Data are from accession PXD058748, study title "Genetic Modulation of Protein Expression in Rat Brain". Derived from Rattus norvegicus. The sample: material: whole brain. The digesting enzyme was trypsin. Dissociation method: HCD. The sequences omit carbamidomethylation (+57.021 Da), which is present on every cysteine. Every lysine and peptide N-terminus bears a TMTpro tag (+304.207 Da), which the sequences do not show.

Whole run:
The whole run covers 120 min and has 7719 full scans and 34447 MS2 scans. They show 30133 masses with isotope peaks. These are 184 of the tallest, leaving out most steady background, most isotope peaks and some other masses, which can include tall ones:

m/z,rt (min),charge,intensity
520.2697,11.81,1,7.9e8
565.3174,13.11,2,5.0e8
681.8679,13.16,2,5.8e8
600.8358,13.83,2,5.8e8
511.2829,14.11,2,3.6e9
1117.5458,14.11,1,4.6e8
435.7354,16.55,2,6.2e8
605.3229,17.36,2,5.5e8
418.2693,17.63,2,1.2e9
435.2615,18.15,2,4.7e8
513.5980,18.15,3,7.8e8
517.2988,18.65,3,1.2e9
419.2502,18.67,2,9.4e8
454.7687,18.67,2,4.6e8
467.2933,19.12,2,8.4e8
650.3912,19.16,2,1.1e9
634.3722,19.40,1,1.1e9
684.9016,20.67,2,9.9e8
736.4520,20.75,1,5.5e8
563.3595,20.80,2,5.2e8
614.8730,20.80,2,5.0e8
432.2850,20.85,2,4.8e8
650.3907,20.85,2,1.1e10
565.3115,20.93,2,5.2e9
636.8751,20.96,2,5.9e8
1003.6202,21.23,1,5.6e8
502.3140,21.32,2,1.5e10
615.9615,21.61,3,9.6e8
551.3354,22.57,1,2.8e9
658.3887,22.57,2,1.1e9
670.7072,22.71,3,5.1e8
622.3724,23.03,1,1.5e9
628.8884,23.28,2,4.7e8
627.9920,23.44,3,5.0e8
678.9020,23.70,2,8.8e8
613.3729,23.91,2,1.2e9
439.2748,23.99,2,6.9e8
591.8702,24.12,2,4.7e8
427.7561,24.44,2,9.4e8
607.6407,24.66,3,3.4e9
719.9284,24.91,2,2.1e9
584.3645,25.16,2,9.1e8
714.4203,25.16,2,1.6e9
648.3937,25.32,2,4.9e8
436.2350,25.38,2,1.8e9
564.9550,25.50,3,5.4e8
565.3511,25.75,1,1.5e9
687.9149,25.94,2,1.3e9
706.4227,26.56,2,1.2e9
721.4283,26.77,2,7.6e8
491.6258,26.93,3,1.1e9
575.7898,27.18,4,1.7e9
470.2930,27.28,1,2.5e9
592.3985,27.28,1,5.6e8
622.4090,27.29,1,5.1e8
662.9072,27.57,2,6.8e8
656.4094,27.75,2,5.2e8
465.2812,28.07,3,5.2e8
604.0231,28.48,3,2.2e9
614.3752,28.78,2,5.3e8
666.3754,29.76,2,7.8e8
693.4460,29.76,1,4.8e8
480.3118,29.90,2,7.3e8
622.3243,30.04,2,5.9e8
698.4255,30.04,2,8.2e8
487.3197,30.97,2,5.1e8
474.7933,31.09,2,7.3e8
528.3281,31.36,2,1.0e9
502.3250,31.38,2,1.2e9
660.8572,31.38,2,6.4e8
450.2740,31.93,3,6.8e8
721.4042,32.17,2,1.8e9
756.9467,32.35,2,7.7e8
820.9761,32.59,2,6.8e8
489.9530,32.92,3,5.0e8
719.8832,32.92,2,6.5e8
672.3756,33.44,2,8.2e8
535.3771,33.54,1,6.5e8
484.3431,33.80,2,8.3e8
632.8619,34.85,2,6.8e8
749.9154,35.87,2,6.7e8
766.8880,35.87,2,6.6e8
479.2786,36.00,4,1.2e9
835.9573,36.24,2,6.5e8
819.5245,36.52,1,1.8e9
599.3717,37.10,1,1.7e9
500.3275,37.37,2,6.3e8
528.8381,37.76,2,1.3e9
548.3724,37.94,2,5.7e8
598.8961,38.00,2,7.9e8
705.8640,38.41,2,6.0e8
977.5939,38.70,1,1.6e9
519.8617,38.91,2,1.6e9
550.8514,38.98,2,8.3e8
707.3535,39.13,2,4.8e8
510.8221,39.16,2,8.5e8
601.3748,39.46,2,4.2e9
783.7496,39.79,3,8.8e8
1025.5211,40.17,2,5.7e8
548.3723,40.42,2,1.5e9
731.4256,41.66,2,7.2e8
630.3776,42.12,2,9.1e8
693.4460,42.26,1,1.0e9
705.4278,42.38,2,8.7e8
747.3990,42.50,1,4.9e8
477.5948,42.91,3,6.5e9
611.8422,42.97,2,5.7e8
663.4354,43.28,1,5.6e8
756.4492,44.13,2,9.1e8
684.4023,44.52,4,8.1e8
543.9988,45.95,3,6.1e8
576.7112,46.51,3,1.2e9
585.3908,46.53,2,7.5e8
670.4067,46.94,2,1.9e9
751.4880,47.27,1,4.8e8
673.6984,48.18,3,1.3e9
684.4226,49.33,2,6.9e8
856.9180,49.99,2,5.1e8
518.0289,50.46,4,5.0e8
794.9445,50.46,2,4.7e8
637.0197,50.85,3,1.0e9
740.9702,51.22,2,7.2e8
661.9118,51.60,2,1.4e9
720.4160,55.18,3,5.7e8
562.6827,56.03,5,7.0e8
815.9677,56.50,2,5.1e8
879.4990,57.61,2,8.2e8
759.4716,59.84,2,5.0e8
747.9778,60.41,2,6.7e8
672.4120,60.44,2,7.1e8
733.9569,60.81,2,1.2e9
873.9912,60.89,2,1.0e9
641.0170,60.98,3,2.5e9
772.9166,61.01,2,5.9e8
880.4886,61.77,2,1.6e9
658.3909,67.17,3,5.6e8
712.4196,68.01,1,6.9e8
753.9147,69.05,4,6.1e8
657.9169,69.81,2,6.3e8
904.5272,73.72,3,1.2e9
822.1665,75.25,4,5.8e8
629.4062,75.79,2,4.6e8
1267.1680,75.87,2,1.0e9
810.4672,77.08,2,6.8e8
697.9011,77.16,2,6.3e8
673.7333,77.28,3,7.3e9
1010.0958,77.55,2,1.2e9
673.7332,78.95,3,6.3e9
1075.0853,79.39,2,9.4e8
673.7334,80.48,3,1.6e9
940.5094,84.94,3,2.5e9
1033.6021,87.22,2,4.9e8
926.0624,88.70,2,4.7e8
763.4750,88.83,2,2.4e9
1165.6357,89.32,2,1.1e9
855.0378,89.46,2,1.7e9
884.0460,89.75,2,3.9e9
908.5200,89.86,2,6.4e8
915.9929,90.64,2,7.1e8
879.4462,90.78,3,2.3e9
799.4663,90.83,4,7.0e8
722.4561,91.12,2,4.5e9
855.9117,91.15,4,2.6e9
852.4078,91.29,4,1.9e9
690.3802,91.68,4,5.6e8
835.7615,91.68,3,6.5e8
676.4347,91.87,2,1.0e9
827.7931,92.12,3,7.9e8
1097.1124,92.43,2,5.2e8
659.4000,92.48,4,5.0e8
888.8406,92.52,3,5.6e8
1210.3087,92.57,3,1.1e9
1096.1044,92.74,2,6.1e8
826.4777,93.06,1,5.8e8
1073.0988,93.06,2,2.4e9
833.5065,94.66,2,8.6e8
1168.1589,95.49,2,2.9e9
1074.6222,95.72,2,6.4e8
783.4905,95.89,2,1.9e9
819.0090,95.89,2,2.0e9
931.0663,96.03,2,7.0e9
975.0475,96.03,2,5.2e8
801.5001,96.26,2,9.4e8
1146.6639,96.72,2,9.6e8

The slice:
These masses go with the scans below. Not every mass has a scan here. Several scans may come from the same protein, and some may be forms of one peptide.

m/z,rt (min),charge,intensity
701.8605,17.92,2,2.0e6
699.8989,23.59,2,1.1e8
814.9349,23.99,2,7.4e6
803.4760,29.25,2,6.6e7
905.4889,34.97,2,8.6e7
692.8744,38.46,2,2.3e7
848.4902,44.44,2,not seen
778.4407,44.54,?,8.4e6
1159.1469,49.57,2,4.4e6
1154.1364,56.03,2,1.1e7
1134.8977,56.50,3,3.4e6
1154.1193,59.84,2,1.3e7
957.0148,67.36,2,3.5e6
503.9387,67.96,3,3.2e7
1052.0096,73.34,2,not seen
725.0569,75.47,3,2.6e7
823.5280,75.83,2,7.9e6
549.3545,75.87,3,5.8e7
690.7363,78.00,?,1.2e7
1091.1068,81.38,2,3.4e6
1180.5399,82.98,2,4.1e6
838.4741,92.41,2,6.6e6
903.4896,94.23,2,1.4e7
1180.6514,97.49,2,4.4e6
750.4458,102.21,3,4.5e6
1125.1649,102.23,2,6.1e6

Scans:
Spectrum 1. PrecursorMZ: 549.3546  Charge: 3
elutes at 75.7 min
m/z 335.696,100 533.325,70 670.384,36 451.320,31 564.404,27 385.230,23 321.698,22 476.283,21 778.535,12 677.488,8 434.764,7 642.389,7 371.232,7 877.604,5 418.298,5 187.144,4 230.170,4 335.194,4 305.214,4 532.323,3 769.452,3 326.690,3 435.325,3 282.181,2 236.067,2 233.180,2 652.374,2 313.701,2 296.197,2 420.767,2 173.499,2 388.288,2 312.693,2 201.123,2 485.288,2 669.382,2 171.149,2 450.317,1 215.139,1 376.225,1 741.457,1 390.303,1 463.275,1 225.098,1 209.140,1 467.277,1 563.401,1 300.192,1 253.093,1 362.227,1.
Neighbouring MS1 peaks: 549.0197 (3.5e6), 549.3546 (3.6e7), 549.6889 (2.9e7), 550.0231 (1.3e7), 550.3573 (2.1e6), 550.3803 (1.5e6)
Candidates:
- LDHVVTIIK: confident, 99%
Source protein: Protein arginine N-methyltransferase 1 (Prmt1, Q63009)
Peak annotations: 451.320 (y1+ +K), 564.404 (y2+ +I), 677.488 (y3+ +I), 778.535 (y4+ +T), 877.604 (y5+ +V), 418.298 (b1+ +L), 533.325 (b2+ +D), 670.384 (b3+ +H), 335.696 (b3++), 769.452 (b4+ +V), 385.230 (b4++), 434.764 (b5++ +V), 485.288 (b6++ +T), 652.374 (b3-H2O+), 326.690 (b3-H2O++), 376.225 (b4-H2O++), 476.283 (b6-H2O++), 390.303 (a1+), 642.389 (a3+), 741.457 (a4+), 187.144 (TI-CO internal), 201.123 (VT internal), 215.139 (TI internal), 225.098 (DH-CO internal), 253.093 (DH internal), 282.181 (VVT-H2O internal), 300.192 (VVT internal), 305.214 (tag ion)

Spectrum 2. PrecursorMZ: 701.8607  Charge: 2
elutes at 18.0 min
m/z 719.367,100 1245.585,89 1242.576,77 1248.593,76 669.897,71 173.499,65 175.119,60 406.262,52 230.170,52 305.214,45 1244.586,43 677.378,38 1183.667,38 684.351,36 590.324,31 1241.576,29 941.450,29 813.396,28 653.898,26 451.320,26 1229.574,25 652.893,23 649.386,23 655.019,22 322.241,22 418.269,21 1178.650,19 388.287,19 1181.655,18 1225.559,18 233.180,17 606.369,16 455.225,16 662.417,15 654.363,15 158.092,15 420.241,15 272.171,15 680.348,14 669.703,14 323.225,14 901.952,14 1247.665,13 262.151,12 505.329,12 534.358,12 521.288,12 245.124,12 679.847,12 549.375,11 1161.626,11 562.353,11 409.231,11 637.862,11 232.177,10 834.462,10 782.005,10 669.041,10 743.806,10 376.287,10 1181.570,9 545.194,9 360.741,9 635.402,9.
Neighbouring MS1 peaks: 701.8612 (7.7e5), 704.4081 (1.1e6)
Candidates:
- TYDEQVTSR: confident, 98%
Source protein: Dual 3',5'-cyclic-AMP and -GMP phosphodiesterase 11A (Pde11a, Q8VID6)
Peak annotations: 175.119 (y1+ +R), 262.151 (y2+ +S), 590.324 (y5+ +QVT), 719.367 (y6+ +E), 406.262 (b1+ +T), 684.351 (b3+ +YD), 813.396 (b4+ +E), 941.450 (b5+ +Q), 158.092 (y1-NH3+), 245.124 (y2-NH3+), 305.214 (tag ion)

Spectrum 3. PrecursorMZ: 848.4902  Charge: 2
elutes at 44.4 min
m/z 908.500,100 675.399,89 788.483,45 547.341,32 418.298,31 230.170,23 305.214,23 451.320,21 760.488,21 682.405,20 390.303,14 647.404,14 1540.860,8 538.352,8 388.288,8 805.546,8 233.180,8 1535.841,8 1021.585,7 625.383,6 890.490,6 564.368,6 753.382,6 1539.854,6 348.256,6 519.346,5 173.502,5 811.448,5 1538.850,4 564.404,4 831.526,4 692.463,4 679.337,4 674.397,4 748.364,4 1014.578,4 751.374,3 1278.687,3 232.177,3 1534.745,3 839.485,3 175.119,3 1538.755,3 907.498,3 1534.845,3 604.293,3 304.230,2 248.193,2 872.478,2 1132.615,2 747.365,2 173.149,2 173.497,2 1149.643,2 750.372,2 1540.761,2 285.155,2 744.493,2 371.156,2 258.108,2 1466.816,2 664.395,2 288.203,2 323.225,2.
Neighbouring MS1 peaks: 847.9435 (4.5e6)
Candidates:
- LEQIPEGSSK: confident, 99%
Source protein: Microtubule-associated protein (Map4, A0A8I5ZRQ1)
Peak annotations: 451.320 (y1+ +K), 538.352 (y2+ +S), 625.383 (y3+ +S), 682.405 (y4+ +G), 811.448 (y5+ +E), 908.500 (y6+ +P), 1021.585 (y7+ +I), 1149.643 (y8+ +Q), 1278.687 (y9+ +E), 418.298 (b1+ +L), 547.341 (b2+ +E), 675.399 (b3+ +Q), 788.483 (b4+ +I), 1014.578 (b6+ +PE), 664.395 (y4-H2O+), 890.490 (y6-H2O+), 1132.615 (y8-NH3+), 390.303 (a1+), 519.346 (a2+), 647.404 (a3+), 760.488 (a4+), 839.485 (precursor-H2O++), 258.108 (EQ internal), 371.156 (PEGS internal), 305.214 (tag ion)

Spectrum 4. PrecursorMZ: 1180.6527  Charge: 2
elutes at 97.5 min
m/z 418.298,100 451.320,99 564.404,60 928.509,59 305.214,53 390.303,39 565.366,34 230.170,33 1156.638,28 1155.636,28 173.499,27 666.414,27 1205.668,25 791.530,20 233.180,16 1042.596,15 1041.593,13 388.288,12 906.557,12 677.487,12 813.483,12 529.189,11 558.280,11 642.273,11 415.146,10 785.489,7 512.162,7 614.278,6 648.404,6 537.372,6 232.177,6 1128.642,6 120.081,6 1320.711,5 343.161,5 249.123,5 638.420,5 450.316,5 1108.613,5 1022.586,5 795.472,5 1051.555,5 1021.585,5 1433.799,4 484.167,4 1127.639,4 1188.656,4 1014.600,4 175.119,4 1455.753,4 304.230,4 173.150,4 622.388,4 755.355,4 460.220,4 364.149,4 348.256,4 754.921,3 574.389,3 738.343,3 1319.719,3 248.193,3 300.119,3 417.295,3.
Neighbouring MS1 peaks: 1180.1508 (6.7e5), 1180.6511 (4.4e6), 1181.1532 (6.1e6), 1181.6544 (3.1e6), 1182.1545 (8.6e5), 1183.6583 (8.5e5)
Candidates:
- LFTFDLNPSDDNILK: confident, 99%
Source protein: Plexin-D1 (Plxnd1, D4AA77)
Peak annotations: 451.320 (y1+ +K), 564.404 (y2+ +L), 677.487 (y3+ +I), 791.530 (y4+ +N), 906.557 (y5+ +D), 1021.585 (y6+ +D), 1108.613 (y7+ +S), 1205.668 (y8+ +P), 1319.719 (y9+ +N), 418.298 (b1+ +L), 565.366 (b2+ +F), 666.414 (b3+ +T), 813.483 (b4+ +F), 928.509 (b5+ +D), 1041.593 (b6+ +L), 1155.636 (b7+ +N), 648.404 (b3-H2O+), 795.472 (b4-H2O+), 390.303 (a1+), 537.372 (a2+), 638.420 (a3+), 785.489 (a4+), 1127.639 (a7+), 249.123 (FT internal), 300.119 (PSD internal), 343.161 (DLN internal), 364.149 (TFD internal), 415.146 (PSDD internal), 529.189 (PSDDN internal), 642.273 (PSDDNI internal), 120.081 (imm. F), 305.214 (tag ion), 1022.586 (y6+ iso1), 1042.596 (b6+ iso1), 1128.642 (a7+ iso1), 1156.638 (b7+ iso1), 1320.711 (y9+ iso1)

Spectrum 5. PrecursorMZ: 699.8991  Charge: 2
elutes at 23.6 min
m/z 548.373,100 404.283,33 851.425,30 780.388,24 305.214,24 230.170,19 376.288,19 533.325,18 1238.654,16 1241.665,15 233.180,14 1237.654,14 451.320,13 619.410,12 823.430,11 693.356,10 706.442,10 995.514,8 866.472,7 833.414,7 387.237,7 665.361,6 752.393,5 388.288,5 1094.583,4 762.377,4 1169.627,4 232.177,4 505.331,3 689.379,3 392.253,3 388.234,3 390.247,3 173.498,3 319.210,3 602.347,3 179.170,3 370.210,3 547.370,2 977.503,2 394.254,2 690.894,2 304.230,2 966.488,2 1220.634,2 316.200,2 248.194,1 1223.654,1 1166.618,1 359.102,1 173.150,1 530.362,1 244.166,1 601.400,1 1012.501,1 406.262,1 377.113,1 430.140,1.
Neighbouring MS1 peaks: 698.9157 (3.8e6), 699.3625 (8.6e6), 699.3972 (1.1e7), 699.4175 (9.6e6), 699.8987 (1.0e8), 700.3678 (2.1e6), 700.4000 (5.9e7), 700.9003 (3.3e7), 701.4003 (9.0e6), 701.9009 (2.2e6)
Candidates:
- VECSAPK: confident, 99%
Source protein: G protein-regulated inducer of neurite outgrowth 1 (Gprin1, A0A8I6AJM0)
Peak annotations: 451.320 (y1+ +K), 548.373 (y2+ +P), 619.410 (y3+ +A), 706.442 (y4+ +S), 866.472 (y5+ +C), 995.514 (y6+ +E), 404.283 (b1+ +V), 533.325 (b2+ +E), 693.356 (b3+ +C), 780.388 (b4+ +S), 851.425 (b5+ +A), 530.362 (y2-H2O+), 601.400 (y3-H2O+), 977.503 (y6-H2O+), 762.377 (b4-H2O+), 833.414 (b5-H2O+), 376.288 (a1+), 505.331 (a2+), 665.361 (a3+), 752.393 (a4+), 823.430 (a5+), 690.894 (precursor-H2O++), 359.102 (ECS-H2O internal), 377.113 (ECS internal), 305.214 (tag ion)

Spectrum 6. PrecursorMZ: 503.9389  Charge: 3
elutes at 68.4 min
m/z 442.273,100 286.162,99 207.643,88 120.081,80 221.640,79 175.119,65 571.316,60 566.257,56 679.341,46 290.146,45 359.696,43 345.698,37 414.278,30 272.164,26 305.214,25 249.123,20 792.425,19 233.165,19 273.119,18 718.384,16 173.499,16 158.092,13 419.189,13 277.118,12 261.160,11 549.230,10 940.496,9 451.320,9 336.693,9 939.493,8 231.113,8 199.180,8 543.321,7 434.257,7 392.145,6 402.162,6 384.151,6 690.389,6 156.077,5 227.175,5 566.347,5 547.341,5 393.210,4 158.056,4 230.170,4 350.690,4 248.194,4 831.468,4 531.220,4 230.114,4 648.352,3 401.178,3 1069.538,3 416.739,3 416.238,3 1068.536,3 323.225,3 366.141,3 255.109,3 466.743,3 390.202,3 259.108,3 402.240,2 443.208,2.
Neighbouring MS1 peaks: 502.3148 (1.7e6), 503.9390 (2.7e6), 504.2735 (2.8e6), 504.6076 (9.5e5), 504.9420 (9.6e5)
Candidates:
- HEFLIFEDR: confident, 99%
Source protein: Uridine 5'-monophosphate synthase (Umps, A0ABK0M2N2)
Peak annotations: 175.119 (y1+ +R), 290.146 (y2+ +D), 419.189 (y3+ +E), 566.257 (y4+ +F), 679.341 (y5+ +I), 792.425 (y6+ +L), 939.493 (y7+ +F), 1068.536 (y8+ +E), 442.273 (b1+ +H), 221.640 (b1++), 571.316 (b2+ +E), 286.162 (b2++), 718.384 (b3+ +F), 359.696 (b3++), 831.468 (b4+ +L), 416.238 (b4++), 158.092 (y1-NH3+), 273.119 (y2-NH3+), 401.178 (y3-H2O+), 402.162 (y3-NH3+), 549.230 (y4-NH3+), 350.690 (b3-H2O++), 414.278 (a1+), 543.321 (a2+), 690.389 (a3+), 199.180 (LI-CO internal), 227.175 (LI internal), 233.165 (FL-CO internal), 249.123 (EF-CO internal), 259.108 (EF-H2O internal), 261.160 (FL internal), 277.118 (EF internal), 390.202 (EFL internal), 392.145 (FED internal), 120.081 (imm. F), 305.214 (tag ion), 416.739 (b4++ iso1), 940.496 (y7+ iso1), 1069.538 (y8+ iso1)

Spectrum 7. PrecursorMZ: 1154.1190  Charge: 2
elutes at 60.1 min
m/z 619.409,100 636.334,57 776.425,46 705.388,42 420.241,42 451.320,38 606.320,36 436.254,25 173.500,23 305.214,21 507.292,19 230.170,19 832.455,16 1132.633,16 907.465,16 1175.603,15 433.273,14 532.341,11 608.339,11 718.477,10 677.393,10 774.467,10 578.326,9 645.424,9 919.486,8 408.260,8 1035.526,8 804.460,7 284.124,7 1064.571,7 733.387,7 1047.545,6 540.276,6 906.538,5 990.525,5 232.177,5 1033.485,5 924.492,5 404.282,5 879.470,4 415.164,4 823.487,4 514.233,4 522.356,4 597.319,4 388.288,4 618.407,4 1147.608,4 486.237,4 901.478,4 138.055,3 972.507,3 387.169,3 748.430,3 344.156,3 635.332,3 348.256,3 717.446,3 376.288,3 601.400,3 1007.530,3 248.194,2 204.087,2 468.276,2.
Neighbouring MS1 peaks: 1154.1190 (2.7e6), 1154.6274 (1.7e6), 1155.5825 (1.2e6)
Candidates:
- MAEPVSAGQPEGMVPAK: confident, 99%
Source protein: G protein-regulated inducer of neurite outgrowth 1 (Gprin1, A0A8I6AJM0)
Peak annotations: 451.320 (y1+ +K), 522.356 (y2+ +A), 619.409 (y3+ +P), 718.477 (y4+ +V), 906.538 (y6+ +GM), 1132.633 (y8+ +PE), 436.254 (b1+ +M), 507.292 (b2+ +A), 636.334 (b3+ +E), 733.387 (b4+ +P), 832.455 (b5+ +V), 919.486 (b6+ +S), 990.525 (b7+ +A), 1047.545 (b8+ +G), 1175.603 (b9+ +Q), 601.400 (y3-H2O+), 901.478 (b6-H2O+), 972.507 (b7-H2O+), 408.260 (a1+), 608.339 (a3+), 705.388 (a4+), 804.460 (a5+), 1147.608 (a9+), 284.124 (PEG internal), 344.156 (SAGQ internal), 415.164 (PEGM internal), 514.233 (PEGMV internal), 540.276 (PVSAGQ internal), 305.214 (tag ion)

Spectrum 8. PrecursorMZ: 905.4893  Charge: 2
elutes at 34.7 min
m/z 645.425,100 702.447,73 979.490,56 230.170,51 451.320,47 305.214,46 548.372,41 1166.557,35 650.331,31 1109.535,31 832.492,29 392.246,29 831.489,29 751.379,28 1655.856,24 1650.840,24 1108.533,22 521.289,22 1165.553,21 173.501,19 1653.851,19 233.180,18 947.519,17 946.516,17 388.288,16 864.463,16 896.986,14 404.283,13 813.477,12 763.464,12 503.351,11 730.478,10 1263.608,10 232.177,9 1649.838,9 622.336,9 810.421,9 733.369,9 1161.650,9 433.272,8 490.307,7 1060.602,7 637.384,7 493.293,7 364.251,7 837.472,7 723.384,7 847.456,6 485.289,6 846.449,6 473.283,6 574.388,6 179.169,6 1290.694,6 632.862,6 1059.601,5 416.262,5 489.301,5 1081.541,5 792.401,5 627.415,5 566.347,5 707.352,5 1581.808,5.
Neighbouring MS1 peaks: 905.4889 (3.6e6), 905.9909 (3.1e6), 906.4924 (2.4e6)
Candidates:
- SEETLDEGPPK: confident, 99%
Source protein: peptidylprolyl isomerase (Fkbp3, A0A8I6AGJ8)
Peak annotations: 451.320 (y1+ +K), 548.372 (y2+ +P), 645.425 (y3+ +P), 702.447 (y4+ +G), 831.489 (y5+ +E), 946.516 (y6+ +D), 1059.601 (y7+ +L), 392.246 (b1+ +S), 521.289 (b2+ +E), 650.331 (b3+ +E), 751.379 (b4+ +T), 864.463 (b5+ +L), 979.490 (b6+ +D), 1108.533 (b7+ +E), 1165.553 (b8+ +G), 627.415 (y3-H2O+), 813.477 (y5-H2O+), 733.369 (b4-H2O+), 846.449 (b5-H2O+), 364.251 (a1+), 493.293 (a2+), 622.336 (a3+), 723.384 (a4+), 305.214 (tag ion), 832.492 (y5+ iso1), 847.456 (b5-H2O+ iso1), 947.519 (y6+ iso1), 1060.602 (y7+ iso1), 1109.535 (b7+ iso1)

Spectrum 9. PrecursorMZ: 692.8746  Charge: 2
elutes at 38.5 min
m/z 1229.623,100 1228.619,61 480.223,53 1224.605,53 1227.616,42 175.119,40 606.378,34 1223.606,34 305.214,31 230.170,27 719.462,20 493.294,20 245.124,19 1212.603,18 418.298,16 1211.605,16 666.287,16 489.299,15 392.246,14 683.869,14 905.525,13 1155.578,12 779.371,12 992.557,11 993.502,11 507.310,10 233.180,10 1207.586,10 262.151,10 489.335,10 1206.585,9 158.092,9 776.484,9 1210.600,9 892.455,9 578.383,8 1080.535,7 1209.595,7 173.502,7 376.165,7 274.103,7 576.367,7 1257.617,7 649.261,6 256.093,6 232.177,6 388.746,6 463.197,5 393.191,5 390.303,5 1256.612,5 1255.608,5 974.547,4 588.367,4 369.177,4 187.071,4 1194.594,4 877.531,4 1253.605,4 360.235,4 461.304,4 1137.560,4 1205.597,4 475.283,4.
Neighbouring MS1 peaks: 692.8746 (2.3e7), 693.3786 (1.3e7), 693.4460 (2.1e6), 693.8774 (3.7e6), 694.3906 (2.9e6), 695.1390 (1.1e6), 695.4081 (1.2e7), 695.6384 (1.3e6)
Candidates:
- STIIGESMSR: confident, 99%
Source protein: Arginine--tRNA ligase, cytoplasmic (Rars1, P40329)
Peak annotations: 175.119 (y1+ +R), 262.151 (y2+ +S), 393.191 (y3+ +M), 480.223 (y4+ +S), 666.287 (y6+ +GE), 779.371 (y7+ +I), 892.455 (y8+ +I), 993.502 (y9+ +T), 392.246 (b1+ +S), 493.294 (b2+ +T), 606.378 (b3+ +I), 719.462 (b4+ +I), 776.484 (b5+ +G), 905.525 (b6+ +E), 992.557 (b7+ +S), 158.092 (y1-NH3+), 245.124 (y2-NH3+), 376.165 (y3-NH3+), 463.197 (y4-NH3+), 649.261 (y6-NH3+), 475.283 (b2-H2O+), 588.367 (b3-H2O+), 974.547 (b7-H2O+), 578.383 (a3+), 877.531 (a6+), 683.869 (precursor-H2O++), 256.093 (GES-H2O internal), 274.103 (GES internal), 305.214 (tag ion)

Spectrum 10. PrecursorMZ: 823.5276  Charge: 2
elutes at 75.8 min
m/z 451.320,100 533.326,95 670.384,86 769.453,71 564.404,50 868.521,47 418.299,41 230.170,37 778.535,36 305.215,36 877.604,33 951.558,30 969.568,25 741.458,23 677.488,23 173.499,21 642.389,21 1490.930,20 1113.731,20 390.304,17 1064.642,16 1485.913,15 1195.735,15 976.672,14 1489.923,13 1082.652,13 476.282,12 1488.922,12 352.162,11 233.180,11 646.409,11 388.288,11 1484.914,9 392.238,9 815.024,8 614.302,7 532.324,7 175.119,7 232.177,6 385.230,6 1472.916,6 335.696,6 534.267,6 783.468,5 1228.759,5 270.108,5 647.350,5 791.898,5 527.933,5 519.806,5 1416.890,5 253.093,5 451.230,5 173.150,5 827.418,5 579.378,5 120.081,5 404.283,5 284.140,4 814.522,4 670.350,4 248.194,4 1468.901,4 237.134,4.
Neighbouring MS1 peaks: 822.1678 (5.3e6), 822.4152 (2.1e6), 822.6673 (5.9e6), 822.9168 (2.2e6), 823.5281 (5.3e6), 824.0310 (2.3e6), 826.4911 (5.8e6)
Same neutral mass as scan 1, at another charge and at about the same time. Recurring here: that scan's b3+, b4+, b4++, y1+, y2+, y3+, y4+ and y5+.
Candidates:
- LDHVVTIIK: confident, 99%
Source protein: Protein arginine N-methyltransferase 1 (Prmt1, Q63009)
Peak annotations: 451.320 (y1+ +K), 564.404 (y2+ +I), 677.488 (y3+ +I), 778.535 (y4+ +T), 877.604 (y5+ +V), 976.672 (y6+ +V), 1113.731 (y7+ +H), 1228.759 (y8+ +D), 418.299 (b1+ +L), 533.326 (b2+ +D), 670.384 (b3+ +H), 769.453 (b4+ +V), 385.230 (b4++), 868.521 (b5+ +V), 969.568 (b6+ +T), 1082.652 (b7+ +I), 1195.735 (b8+ +I), 951.558 (b6-H2O+), 476.282 (b6-H2O++), 1064.642 (b7-H2O+), 390.304 (a1+), 642.389 (a3+), 741.458 (a4+), 814.522 (precursor-H2O++), 237.134 (HV internal), 253.093 (DH internal), 352.162 (DHV internal), 451.230 (DHVV internal), 305.215 (tag ion), 815.024 (precursor-H2O++ iso1)

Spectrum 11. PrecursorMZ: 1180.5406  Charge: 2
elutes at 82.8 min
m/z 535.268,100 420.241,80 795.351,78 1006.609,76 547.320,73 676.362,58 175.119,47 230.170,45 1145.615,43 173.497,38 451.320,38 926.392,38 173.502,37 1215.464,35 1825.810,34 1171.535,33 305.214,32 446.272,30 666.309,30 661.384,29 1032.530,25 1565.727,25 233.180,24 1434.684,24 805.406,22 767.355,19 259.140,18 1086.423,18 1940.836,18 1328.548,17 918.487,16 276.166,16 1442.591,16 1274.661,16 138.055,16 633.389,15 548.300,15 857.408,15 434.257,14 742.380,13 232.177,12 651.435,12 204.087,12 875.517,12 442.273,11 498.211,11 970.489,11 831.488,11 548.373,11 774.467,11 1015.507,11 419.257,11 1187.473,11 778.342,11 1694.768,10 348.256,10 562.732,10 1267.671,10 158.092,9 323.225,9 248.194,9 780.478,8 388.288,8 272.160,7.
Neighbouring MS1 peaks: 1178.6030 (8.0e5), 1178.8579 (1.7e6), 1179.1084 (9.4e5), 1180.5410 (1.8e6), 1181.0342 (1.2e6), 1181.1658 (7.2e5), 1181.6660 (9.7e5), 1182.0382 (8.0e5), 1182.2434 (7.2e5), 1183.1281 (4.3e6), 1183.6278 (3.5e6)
Candidates:
- DDMEMCELNLEETGLTR: confident, 99%
Source protein: Unconventional myosin-VI (Myo6, A0A8I6ACM8)
Peak annotations: 175.119 (y1+ +R), 276.166 (y2+ +T), 446.272 (y4+ +GL), 547.320 (y5+ +T), 676.362 (y6+ +E), 805.406 (y7+ +E), 918.487 (y8+ +L), 1032.530 (y9+ +N), 1145.615 (y10+ +L), 1274.661 (y11+ +E), 1434.684 (y12+ +C), 1565.727 (y13+ +M), 1694.768 (y14+ +E), 1825.810 (y15+ +M), 1940.836 (y16+ +D), 420.241 (b1+ +D), 535.268 (b2+ +D), 666.309 (b3+ +M), 795.351 (b4+ +E), 926.392 (b5+ +M), 1086.423 (b6+ +C), 1215.464 (b7+ +E), 1328.548 (b8+ +L), 1442.591 (b9+ +N), 158.092 (y1-NH3+), 259.140 (y2-NH3+), 1015.507 (y9-NH3+), 767.355 (a4+), 1187.473 (a7+), 1171.535 (precursor-H2O++), 272.160 (TGL internal), 305.214 (tag ion)

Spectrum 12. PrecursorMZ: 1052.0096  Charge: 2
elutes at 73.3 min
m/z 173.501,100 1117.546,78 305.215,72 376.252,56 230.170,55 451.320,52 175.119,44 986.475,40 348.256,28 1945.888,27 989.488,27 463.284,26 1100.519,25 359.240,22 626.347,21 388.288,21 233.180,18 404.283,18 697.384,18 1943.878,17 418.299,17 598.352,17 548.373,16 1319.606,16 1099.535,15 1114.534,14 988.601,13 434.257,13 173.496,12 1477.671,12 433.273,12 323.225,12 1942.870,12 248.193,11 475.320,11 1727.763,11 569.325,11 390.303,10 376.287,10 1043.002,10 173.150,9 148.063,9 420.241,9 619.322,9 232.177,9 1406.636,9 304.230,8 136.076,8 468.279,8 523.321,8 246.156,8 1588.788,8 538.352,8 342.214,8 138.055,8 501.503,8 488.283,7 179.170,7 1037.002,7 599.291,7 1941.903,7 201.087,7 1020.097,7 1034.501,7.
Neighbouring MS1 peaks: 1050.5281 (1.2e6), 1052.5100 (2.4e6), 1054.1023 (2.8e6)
Candidates:
- ASYASSDQPSWMELAR: confident, 99%
Source protein: CRACD like (Cracdl, A0A8I6AQQ3)
Peak annotations: 175.119 (y1+ +R), 246.156 (y2+ +A), 359.240 (y3+ +L), 488.283 (y4+ +E), 619.322 (y5+ +M), 989.488 (y8+ +PSW), 1117.546 (y9+ +Q), 1319.606 (y11+ +SD), 1406.636 (y12+ +S), 1477.671 (y13+ +A), 1727.763 (y15+ +SY), 376.252 (b1+ +A), 463.284 (b2+ +S), 626.347 (b3+ +Y), 697.384 (b4+ +A), 986.475 (b7+ +SSD), 1114.534 (b8+ +Q), 342.214 (y3-NH3+), 1099.535 (y9-H2O+), 1100.519 (y9-NH3+), 348.256 (a1+), 598.352 (a3+), 1043.002 (precursor-H2O++), 136.076 (imm. Y), 305.215 (tag ion)

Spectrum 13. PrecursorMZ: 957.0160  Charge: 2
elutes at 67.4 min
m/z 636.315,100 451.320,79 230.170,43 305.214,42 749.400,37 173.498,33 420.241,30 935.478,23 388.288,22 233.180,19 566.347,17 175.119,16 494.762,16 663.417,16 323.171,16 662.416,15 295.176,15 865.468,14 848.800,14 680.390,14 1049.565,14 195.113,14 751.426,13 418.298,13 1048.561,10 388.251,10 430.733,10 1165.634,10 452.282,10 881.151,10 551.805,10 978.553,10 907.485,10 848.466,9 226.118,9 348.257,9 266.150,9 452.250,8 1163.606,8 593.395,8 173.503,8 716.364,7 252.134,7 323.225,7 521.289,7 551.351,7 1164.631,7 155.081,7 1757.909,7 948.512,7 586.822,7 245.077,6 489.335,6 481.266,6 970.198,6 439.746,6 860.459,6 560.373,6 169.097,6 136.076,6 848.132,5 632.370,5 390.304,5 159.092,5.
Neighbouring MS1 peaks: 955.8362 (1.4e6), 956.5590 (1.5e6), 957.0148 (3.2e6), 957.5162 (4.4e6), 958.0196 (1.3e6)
Candidates:
- DTDIWLNANDK: confident, 99%
Source protein: Interleukin-33 (Il33, Q66H70)
Peak annotations: 451.320 (y1+ +K), 566.347 (y2+ +D), 680.390 (y3+ +N), 751.426 (y4+ +A), 865.468 (y5+ +N), 978.553 (y6+ +L), 1164.631 (y7+ +W), 420.241 (b1+ +D), 521.289 (b2+ +T), 636.315 (b3+ +D), 749.400 (b4+ +I), 935.478 (b5+ +W), 1048.561 (b6+ +L), 481.266 (y6-NH3++), 907.485 (a5+), 159.092 (imm. W), 305.214 (tag ion), 1049.565 (b6+ iso1)

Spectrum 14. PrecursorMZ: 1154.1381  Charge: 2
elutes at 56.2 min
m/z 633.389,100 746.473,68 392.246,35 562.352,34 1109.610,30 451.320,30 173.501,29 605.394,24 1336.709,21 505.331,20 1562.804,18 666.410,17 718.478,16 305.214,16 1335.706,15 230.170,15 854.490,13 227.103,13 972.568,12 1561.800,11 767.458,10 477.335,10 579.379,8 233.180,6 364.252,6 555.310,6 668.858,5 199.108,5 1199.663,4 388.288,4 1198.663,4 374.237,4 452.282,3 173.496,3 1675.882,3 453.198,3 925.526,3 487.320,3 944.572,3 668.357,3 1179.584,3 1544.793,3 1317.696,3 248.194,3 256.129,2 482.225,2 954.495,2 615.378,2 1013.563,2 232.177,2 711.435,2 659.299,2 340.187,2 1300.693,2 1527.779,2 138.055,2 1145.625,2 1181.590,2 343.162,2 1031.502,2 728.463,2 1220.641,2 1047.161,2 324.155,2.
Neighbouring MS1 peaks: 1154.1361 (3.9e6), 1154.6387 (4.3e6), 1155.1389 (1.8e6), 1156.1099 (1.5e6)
Candidates:
- SIGALPEPEPSASTSQK: confident, 99%
Source protein: G protein-regulated inducer of neurite outgrowth 1 (Gprin1, A0A8I6AJM0)
Peak annotations: 451.320 (y1+ +K), 579.379 (y2+ +Q), 666.410 (y3+ +S), 767.458 (y4+ +T), 854.490 (y5+ +S), 925.526 (y6+ +A), 1109.610 (y8+ +PS), 555.310 (y8++), 1335.706 (y10+ +PE), 668.357 (y10++), 1561.800 (y12+ +PE), 392.246 (b1+ +S), 505.331 (b2+ +I), 562.352 (b3+ +G), 633.389 (b4+ +A), 746.473 (b5+ +L), 972.568 (b7+ +PE), 1198.663 (b9+ +PE), 1220.641 (y9-H2O+), 1317.696 (y10-H2O+), 487.320 (b2-H2O+), 615.378 (b4-H2O+), 728.463 (b5-H2O+), 364.252 (a1+), 477.335 (a2+), 605.394 (a4+), 718.478 (a5+), 944.572 (a7+), 1145.625 (precursor-NH3++), 199.108 (PE-CO internal), 227.103 (PE internal), 256.129 (PSA internal), 324.155 (PEP internal), 340.187 (LPE internal), 343.162 (PSAS internal), 453.198 (PEPE internal), 482.225 (PEPSA internal), 305.214 (tag ion), 668.858 (y10++ iso1), 1199.663 (b9+ iso1), 1336.709 (y10+ iso1), 1562.804 (y12+ iso1)

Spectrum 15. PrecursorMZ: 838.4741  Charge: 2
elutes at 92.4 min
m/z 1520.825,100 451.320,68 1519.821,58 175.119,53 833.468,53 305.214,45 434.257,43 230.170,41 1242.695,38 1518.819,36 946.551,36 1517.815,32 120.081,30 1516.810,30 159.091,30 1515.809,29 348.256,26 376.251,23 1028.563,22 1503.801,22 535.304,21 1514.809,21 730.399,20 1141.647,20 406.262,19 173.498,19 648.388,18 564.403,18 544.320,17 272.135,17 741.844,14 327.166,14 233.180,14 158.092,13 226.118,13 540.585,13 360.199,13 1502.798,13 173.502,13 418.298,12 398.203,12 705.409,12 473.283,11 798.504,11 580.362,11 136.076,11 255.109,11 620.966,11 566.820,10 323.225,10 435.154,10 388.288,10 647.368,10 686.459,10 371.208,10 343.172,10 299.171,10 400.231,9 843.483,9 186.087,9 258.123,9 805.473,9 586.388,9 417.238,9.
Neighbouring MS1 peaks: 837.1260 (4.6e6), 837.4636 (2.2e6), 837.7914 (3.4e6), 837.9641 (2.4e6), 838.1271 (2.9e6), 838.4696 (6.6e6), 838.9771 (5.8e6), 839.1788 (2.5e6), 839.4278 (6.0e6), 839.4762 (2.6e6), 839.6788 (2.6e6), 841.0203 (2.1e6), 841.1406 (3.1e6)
Candidates:
- ETLGQIWALANR: confident, 99%
Source protein: Synergin gamma (Synrg, Q9JKC9)
Peak annotations: 175.119 (y1+ +R), 360.199 (y3+ +AN), 473.283 (y4+ +L), 544.320 (y5+ +A), 730.399 (y6+ +W), 843.483 (y7+ +I), 1028.563 (y9+ +GQ), 1141.647 (y10+ +L), 1242.695 (y11+ +T), 434.257 (b1+ +E), 535.304 (b2+ +T), 648.388 (b3+ +L), 705.409 (b4+ +G), 833.468 (b5+ +Q), 946.551 (b6+ +I), 158.092 (y1-NH3+), 272.135 (y2-NH3+), 343.172 (y3-NH3+), 406.262 (a1+), 805.473 (a5+), 299.171 (LGQ internal), 371.208 (IWA internal), 159.091 (imm. W), 305.214 (tag ion)

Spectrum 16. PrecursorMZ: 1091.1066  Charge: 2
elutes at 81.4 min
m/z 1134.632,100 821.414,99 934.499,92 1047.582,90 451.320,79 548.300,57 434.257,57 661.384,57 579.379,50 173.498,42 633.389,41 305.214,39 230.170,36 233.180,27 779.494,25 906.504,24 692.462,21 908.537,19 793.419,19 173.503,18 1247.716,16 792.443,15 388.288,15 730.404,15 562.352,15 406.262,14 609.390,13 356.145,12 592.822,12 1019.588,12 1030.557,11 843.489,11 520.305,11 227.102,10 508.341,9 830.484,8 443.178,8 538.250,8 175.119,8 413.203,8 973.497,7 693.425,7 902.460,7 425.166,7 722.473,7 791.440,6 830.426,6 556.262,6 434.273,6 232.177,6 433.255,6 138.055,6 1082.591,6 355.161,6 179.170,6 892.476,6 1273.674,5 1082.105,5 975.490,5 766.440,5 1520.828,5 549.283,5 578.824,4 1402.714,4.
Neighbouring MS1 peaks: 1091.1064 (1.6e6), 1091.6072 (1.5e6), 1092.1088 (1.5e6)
Candidates:
- ENICLLPEESIQK: confident, 99%
Source protein: S-phase cyclin A-associated protein in the ER (Scaper, A0ABK0M1U7)
Peak annotations: 451.320 (y1+ +K), 579.379 (y2+ +Q), 692.462 (y3+ +I), 779.494 (y4+ +S), 908.537 (y5+ +E), 1134.632 (y7+ +PE), 1247.716 (y8+ +L), 1520.828 (y10+ +CL), 434.257 (b1+ +E), 548.300 (b2+ +N), 661.384 (b3+ +I), 821.414 (b4+ +C), 934.499 (b5+ +L), 1047.582 (b6+ +L), 1273.674 (b8+ +PE), 1402.714 (b9+ +E), 562.352 (y2-NH3+), 1030.557 (b6-NH3+), 406.262 (a1+), 520.305 (a2+), 633.389 (a3+), 793.419 (a4+), 906.504 (a5+), 1019.588 (a6+), 1082.105 (precursor-H2O++), 1082.591 (precursor-NH3++), 227.102 (PE internal), 356.145 (PEE internal), 443.178 (PEES internal), 556.262 (PEESI internal), 305.214 (tag ion)

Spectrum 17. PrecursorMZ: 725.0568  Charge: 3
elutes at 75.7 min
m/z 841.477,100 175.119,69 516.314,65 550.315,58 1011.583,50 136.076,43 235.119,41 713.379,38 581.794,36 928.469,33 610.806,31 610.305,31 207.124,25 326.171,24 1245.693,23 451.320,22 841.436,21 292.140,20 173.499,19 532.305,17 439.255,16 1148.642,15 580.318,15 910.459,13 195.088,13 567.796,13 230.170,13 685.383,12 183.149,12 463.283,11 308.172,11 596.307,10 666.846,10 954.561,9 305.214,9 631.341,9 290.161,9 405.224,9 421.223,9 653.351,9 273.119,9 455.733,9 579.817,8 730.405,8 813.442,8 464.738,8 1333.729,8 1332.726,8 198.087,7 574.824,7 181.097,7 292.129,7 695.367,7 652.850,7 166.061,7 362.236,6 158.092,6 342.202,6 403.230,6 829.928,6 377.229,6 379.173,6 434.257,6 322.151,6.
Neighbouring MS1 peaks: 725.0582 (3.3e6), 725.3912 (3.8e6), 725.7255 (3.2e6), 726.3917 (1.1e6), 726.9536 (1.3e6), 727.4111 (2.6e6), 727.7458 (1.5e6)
Candidates:
- GTSYQSPHGIPIDLLDR: confident, 99%
Source protein: RuvB-like helicase (Ruvbl2, A0A8I6AAZ0)
Peak annotations: 175.119 (y1+ +R), 403.230 (y3+ +LD), 516.314 (y4+ +L), 631.341 (y5+ +D), 841.477 (y7+ +PI), 954.561 (y8+ +I), 1011.583 (y9+ +G), 1148.642 (y10+ +H), 574.824 (y10++), 1245.693 (y11+ +P), 1332.726 (y12+ +S), 362.236 (b1+ +G), 463.283 (b2+ +T), 550.315 (b3+ +S), 713.379 (b4+ +Y), 841.436 (b5+ +Q), 928.469 (b6+ +S), 581.794 (b8++ +PH), 610.305 (b9++ +G), 666.846 (b10++ +I), 158.092 (y1-NH3+), 273.119 (y2-NH3+), 532.305 (b3-H2O+), 695.367 (b4-H2O+), 910.459 (b6-H2O+), 685.383 (a4+), 813.442 (a5+), 195.088 (HG internal), 207.124 (PH-CO internal), 235.119 (PH internal), 292.129 (YQ internal), 292.140 (PHG internal), 308.172 (HGI internal), 322.151 (SPH internal), 326.171 (PID internal), 342.202 (IDL internal), 379.173 (SPHG internal), 405.224 (PHGI internal), 439.255 (IPID internal), 136.076 (imm. Y), 305.214 (tag ion), 610.806 (b9++ iso1), 1333.729 (y12+ iso1)

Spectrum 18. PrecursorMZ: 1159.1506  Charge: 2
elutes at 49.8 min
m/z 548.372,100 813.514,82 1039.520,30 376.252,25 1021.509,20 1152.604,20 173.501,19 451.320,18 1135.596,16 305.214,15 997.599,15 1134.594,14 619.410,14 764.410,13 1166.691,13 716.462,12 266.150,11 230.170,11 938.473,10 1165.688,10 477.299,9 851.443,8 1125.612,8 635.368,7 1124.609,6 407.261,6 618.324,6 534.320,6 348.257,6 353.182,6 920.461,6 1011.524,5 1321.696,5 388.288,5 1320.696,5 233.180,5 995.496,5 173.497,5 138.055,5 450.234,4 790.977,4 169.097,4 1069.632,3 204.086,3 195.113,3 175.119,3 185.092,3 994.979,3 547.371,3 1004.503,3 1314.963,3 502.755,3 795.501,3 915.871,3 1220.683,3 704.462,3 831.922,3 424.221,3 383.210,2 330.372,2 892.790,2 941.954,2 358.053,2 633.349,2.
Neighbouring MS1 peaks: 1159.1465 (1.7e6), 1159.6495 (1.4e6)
Candidates:
- ATGTESSTIPAPSPPAPK: confident, 99%
Source protein: CRACD like (Cracdl, A0A8I6AQQ3)
Peak annotations: 451.320 (y1+ +K), 548.372 (y2+ +P), 619.410 (y3+ +A), 716.462 (y4+ +P), 813.514 (y5+ +P), 997.599 (y7+ +PS), 1165.688 (y9+ +PA), 376.252 (b1+ +A), 477.299 (b2+ +T), 534.320 (b3+ +G), 635.368 (b4+ +T), 764.410 (b5+ +E), 851.443 (b6+ +S), 938.473 (b7+ +S), 1039.520 (b8+ +T), 1152.604 (b9+ +I), 1320.696 (b11+ +PA), 920.461 (b7-H2O+), 1021.509 (b8-H2O+), 1134.594 (b9-H2O+), 348.257 (a1+), 1011.524 (a8+), 1124.609 (a9+), 169.097 (PA internal), 185.092 (PS internal), 195.113 (PP internal), 266.150 (PAP internal), 353.182 (PAPS internal), 450.234 (PAPSP internal), 305.214 (tag ion), 1125.612 (a9+ iso1), 1135.596 (b9-H2O+ iso1), 1166.691 (y9+ iso1), 1321.696 (b11+ iso1)

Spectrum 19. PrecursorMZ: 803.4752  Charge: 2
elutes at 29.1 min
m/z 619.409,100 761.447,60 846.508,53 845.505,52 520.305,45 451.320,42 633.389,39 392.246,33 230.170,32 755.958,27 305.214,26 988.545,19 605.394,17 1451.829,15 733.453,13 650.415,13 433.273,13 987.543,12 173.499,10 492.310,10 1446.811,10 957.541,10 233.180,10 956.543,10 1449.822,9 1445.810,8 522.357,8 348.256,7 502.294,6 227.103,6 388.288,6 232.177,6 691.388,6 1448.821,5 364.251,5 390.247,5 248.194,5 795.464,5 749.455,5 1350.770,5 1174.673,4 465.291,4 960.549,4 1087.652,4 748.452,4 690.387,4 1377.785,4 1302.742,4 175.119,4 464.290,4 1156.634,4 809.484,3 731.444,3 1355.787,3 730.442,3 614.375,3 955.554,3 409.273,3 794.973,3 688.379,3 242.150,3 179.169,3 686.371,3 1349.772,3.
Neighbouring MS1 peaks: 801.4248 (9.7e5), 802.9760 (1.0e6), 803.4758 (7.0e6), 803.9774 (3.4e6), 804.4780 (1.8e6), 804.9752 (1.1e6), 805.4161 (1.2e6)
Candidates:
- SQLQPEPAK: confident, 99%
Source protein: Cytomatrix protein p110, isoform CRA_a (Cmbp, A6KML2)
Peak annotations: 451.320 (y1+ +K), 522.357 (y2+ +A), 619.409 (y3+ +P), 748.452 (y4+ +E), 845.505 (y5+ +P), 392.246 (b1+ +S), 520.305 (b2+ +Q), 633.389 (b3+ +L), 761.447 (b4+ +Q), 987.543 (b6+ +PE), 730.442 (y4-H2O+), 955.554 (y6-H2O+), 956.543 (y6-NH3+), 502.294 (b2-H2O+), 364.251 (a1+), 492.310 (a2+), 605.394 (a3+), 733.453 (a4+), 227.103 (PE internal), 242.150 (QL internal), 305.214 (tag ion), 846.508 (y5+ iso1), 957.541 (y6-NH3+ iso1)

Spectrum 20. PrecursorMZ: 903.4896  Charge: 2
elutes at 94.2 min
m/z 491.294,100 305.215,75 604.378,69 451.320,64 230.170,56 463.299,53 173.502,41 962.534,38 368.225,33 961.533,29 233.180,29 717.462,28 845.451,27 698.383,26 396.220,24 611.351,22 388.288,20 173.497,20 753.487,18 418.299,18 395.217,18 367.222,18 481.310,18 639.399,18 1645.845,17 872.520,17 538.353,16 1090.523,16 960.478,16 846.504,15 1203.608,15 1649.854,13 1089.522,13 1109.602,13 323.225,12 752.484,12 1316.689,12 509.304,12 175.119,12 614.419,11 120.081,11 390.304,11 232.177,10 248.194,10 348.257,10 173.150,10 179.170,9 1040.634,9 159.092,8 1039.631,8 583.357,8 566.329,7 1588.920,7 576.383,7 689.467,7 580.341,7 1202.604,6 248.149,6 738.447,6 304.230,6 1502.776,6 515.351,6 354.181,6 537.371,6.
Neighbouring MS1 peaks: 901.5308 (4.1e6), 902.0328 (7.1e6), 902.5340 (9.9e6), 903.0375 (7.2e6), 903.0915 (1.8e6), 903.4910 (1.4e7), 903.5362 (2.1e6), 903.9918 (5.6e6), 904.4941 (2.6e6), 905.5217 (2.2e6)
Candidates:
- WLLEDFSCK: confident, 99%
Source protein: Prosaposin receptor GPR37 (Gpr37, Q9QYC6)
Peak annotations: 451.320 (y1+ +K), 611.351 (y2+ +C), 698.383 (y3+ +S), 845.451 (y4+ +F), 960.478 (y5+ +D), 1089.522 (y6+ +E), 1202.604 (y7+ +L), 491.294 (b1+ +W), 604.378 (b2+ +L), 717.462 (b3+ +L), 846.504 (b4+ +E), 961.533 (b5+ +D), 463.299 (a1+), 576.383 (a2+), 689.467 (a3+), 120.081 (imm. F), 159.092 (imm. W), 305.215 (tag ion), 1090.523 (y6+ iso1)

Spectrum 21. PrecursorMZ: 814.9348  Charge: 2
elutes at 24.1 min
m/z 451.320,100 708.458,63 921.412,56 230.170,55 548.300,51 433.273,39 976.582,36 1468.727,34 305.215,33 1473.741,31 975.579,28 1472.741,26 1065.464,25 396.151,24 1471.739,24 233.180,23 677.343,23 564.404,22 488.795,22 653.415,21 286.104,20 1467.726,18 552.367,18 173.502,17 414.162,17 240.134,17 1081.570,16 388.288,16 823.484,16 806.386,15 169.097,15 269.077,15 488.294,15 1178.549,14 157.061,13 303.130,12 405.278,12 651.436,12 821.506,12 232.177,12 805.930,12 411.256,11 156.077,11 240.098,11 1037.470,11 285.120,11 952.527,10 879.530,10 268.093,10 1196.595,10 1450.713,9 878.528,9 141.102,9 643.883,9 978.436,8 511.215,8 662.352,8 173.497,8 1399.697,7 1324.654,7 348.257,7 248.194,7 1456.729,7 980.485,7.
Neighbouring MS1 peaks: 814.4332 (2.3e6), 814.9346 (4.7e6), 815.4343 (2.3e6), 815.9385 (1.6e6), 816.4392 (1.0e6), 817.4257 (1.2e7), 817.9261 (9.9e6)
Candidates:
- QDEEDGSLK: confident, 99%
Source protein: FRY like transcription coactivator (Fryl, D3ZQY4)
Peak annotations: 451.320 (y1+ +K), 564.404 (y2+ +L), 651.436 (y3+ +S), 708.458 (y4+ +G), 823.484 (y5+ +D), 952.527 (y6+ +E), 1081.570 (y7+ +E), 1196.595 (y8+ +D), 433.273 (b1+ +Q), 548.300 (b2+ +D), 677.343 (b3+ +E), 806.386 (b4+ +E), 921.412 (b5+ +D), 978.436 (b6+ +G), 1065.464 (b7+ +S), 1178.549 (b8+ +L), 405.278 (a1+), 1037.470 (a7+), 805.930 (precursor-H2O++), 305.215 (tag ion)

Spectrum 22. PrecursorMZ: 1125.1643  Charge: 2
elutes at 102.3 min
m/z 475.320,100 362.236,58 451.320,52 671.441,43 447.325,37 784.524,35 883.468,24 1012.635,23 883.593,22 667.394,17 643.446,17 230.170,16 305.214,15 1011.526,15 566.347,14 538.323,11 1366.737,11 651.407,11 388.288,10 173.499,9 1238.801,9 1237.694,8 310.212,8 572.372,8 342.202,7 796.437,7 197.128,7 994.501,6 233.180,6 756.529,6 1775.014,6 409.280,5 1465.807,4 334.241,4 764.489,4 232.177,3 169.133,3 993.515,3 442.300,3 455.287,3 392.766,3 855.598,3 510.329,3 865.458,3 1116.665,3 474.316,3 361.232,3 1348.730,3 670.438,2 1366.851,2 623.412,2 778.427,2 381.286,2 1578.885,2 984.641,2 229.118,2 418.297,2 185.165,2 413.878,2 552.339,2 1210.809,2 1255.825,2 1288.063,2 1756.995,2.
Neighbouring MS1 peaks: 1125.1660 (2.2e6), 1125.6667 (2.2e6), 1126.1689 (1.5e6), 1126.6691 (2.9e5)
Candidates:
- GLPVLVELLQSETDK: confident, 99%
Source protein: Splicing regulator ARVCF (Arvcf, B4F7F3)
Peak annotations: 451.320 (y1+ +K), 566.347 (y2+ +D), 667.394 (y3+ +T), 796.437 (y4+ +E), 883.468 (y5+ +S), 1011.526 (y6+ +Q), 1237.694 (y8+ +LL), 1366.737 (y9+ +E), 1465.807 (y10+ +V), 1578.885 (y11+ +L), 1775.014 (y13+ +PV), 362.236 (b1+ +G), 475.320 (b2+ +L), 572.372 (b3+ +P), 671.441 (b4+ +V), 784.524 (b5+ +L), 883.593 (b6+ +V), 1012.635 (b7+ +E), 1238.801 (b9+ +LL), 1366.851 (b10+ +Q), 778.427 (y4-H2O+), 865.458 (y5-H2O+), 993.515 (y6-H2O+), 994.501 (y6-NH3+), 1348.730 (y9-H2O+), 1756.995 (y13-H2O+), 334.241 (a1+), 447.325 (a2+), 643.446 (a4+), 756.529 (a5+), 855.598 (a6+), 984.641 (a7+), 1210.809 (a9+), 169.133 (PV-CO internal), 197.128 (PV internal), 229.118 (VE internal), 310.212 (LPV internal), 342.202 (LVE internal), 409.280 (PVLV internal), 455.287 (LVEL internal), 538.323 (PVLVE internal), 651.407 (PVLVEL internal), 305.214 (tag ion)

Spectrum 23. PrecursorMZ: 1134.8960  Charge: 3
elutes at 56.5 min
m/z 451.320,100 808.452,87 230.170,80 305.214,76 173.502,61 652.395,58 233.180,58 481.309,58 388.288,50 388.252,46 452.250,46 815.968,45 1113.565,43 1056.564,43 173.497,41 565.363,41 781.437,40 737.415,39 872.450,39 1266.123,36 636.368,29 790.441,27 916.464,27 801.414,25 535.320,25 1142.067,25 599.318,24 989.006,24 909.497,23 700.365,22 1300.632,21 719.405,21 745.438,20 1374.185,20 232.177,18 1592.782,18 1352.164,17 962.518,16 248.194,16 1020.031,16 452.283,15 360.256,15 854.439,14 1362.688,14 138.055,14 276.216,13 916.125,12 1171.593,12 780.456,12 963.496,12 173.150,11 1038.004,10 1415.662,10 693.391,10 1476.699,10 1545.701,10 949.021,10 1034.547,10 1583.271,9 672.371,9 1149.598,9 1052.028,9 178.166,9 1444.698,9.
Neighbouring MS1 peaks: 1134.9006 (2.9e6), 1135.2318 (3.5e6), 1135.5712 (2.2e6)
Candidates:
- M(ox)FTTAPENVDKEDEDFQESNK: confident, 99%
Source protein: Ceruloplasmin (Cp, P13635)
Peak annotations: 451.320 (y1+ +K), 565.363 (y2+ +N), 652.395 (y3+ +S), 781.437 (y4+ +E), 909.497 (y5+ +Q), 1056.564 (y6+ +F), 1171.593 (y7+ +D), 1300.632 (y8+ +E), 1415.662 (y9+ +D), 989.006 (y11++ +KE), 1266.123 (y16++), 1352.164 (y18++ +TA), 452.250 (b1+ +M(ox)), 599.318 (b2+ +F), 700.365 (b3+ +T), 801.414 (b4+ +T), 872.450 (b5+ +A), 1052.028 (b13++), 1476.699 (b20++), 1038.004 (y12-NH3++), 535.320 (b2-CH4SO+), 636.368 (b3-CH4SO+), 737.415 (b4-CH4SO+), 808.452 (b5-CH4SO+), 854.439 (b5-H2O+), 1034.547 (b7-CH4SO+), 1362.688 (b10-CH4SO+), 672.371 (a3+), 1113.565 (precursor-CH4SO+++), 305.214 (tag ion)

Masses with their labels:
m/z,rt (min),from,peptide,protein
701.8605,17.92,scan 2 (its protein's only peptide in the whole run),TYDEQVTSR,Pde11a (rests on one peptide)
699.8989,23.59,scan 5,VECSAPK,Gprin1
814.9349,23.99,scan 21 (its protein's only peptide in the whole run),QDEEDGSLK,Fryl (rests on one peptide)
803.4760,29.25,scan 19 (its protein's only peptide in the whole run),SQLQPEPAK,Cmbp (rests on one peptide)
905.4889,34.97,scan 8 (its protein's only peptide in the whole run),SEETLDEGPPK,Fkbp3 (rests on one peptide)
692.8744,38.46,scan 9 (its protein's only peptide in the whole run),STIIGESMSR,Rars1 (rests on one peptide)
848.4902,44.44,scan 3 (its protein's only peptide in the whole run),LEQIPEGSSK,Map4 (rests on one peptide)
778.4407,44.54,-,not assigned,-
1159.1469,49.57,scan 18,ATGTESSTIPAPSPPAPK,Cracdl
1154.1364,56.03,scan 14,SIGALPEPEPSASTSQK,Gprin1
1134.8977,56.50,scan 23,M(ox)FTTAPENVDKEDEDFQESNK,Cp
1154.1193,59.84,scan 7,MAEPVSAGQPEGMVPAK,Gprin1
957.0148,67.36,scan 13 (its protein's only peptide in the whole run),DTDIWLNANDK,Il33 (rests on one peptide)
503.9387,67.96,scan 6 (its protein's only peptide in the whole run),HEFLIFEDR,Umps (rests on one peptide)
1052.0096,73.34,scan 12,ASYASSDQPSWMELAR,Cracdl
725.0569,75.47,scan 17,GTSYQSPHGIPIDLLDR,Ruvbl2
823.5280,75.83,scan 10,LDHVVTIIK,Prmt1
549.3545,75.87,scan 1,LDHVVTIIK,Prmt1
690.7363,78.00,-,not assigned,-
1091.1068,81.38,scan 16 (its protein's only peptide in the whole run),ENICLLPEESIQK,Scaper (rests on one peptide)
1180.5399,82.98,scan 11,DDMEMCELNLEETGLTR,Myo6
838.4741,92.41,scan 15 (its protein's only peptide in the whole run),ETLGQIWALANR,Synrg (rests on one peptide)
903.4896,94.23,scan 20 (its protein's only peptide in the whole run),WLLEDFSCK,Gpr37 (rests on one peptide)
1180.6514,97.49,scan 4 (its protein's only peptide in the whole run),LFTFDLNPSDDNILK,Plxnd1 (rests on one peptide)
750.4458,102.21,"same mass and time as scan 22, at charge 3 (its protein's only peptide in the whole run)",GLPVLVELLQSETDK,Arvcf (rests on one peptide)
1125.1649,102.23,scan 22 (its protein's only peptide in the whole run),GLPVLVELLQSETDK,Arvcf (rests on one peptide)

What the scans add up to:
- Scans 5, 7 and 14: 3 peptides of G protein-regulated inducer of neurite outgrowth 1 (Gprin1, A0A8I6AJM0). These scans cover residues 148-154, 312-328 and 649-665 of its 914 residues.
- Scans 12 and 18: 2 peptides of CRACD like (Cracdl, A0A8I6AQQ3). These scans cover residues 684-701 and 1131-1146 of its 1160 residues.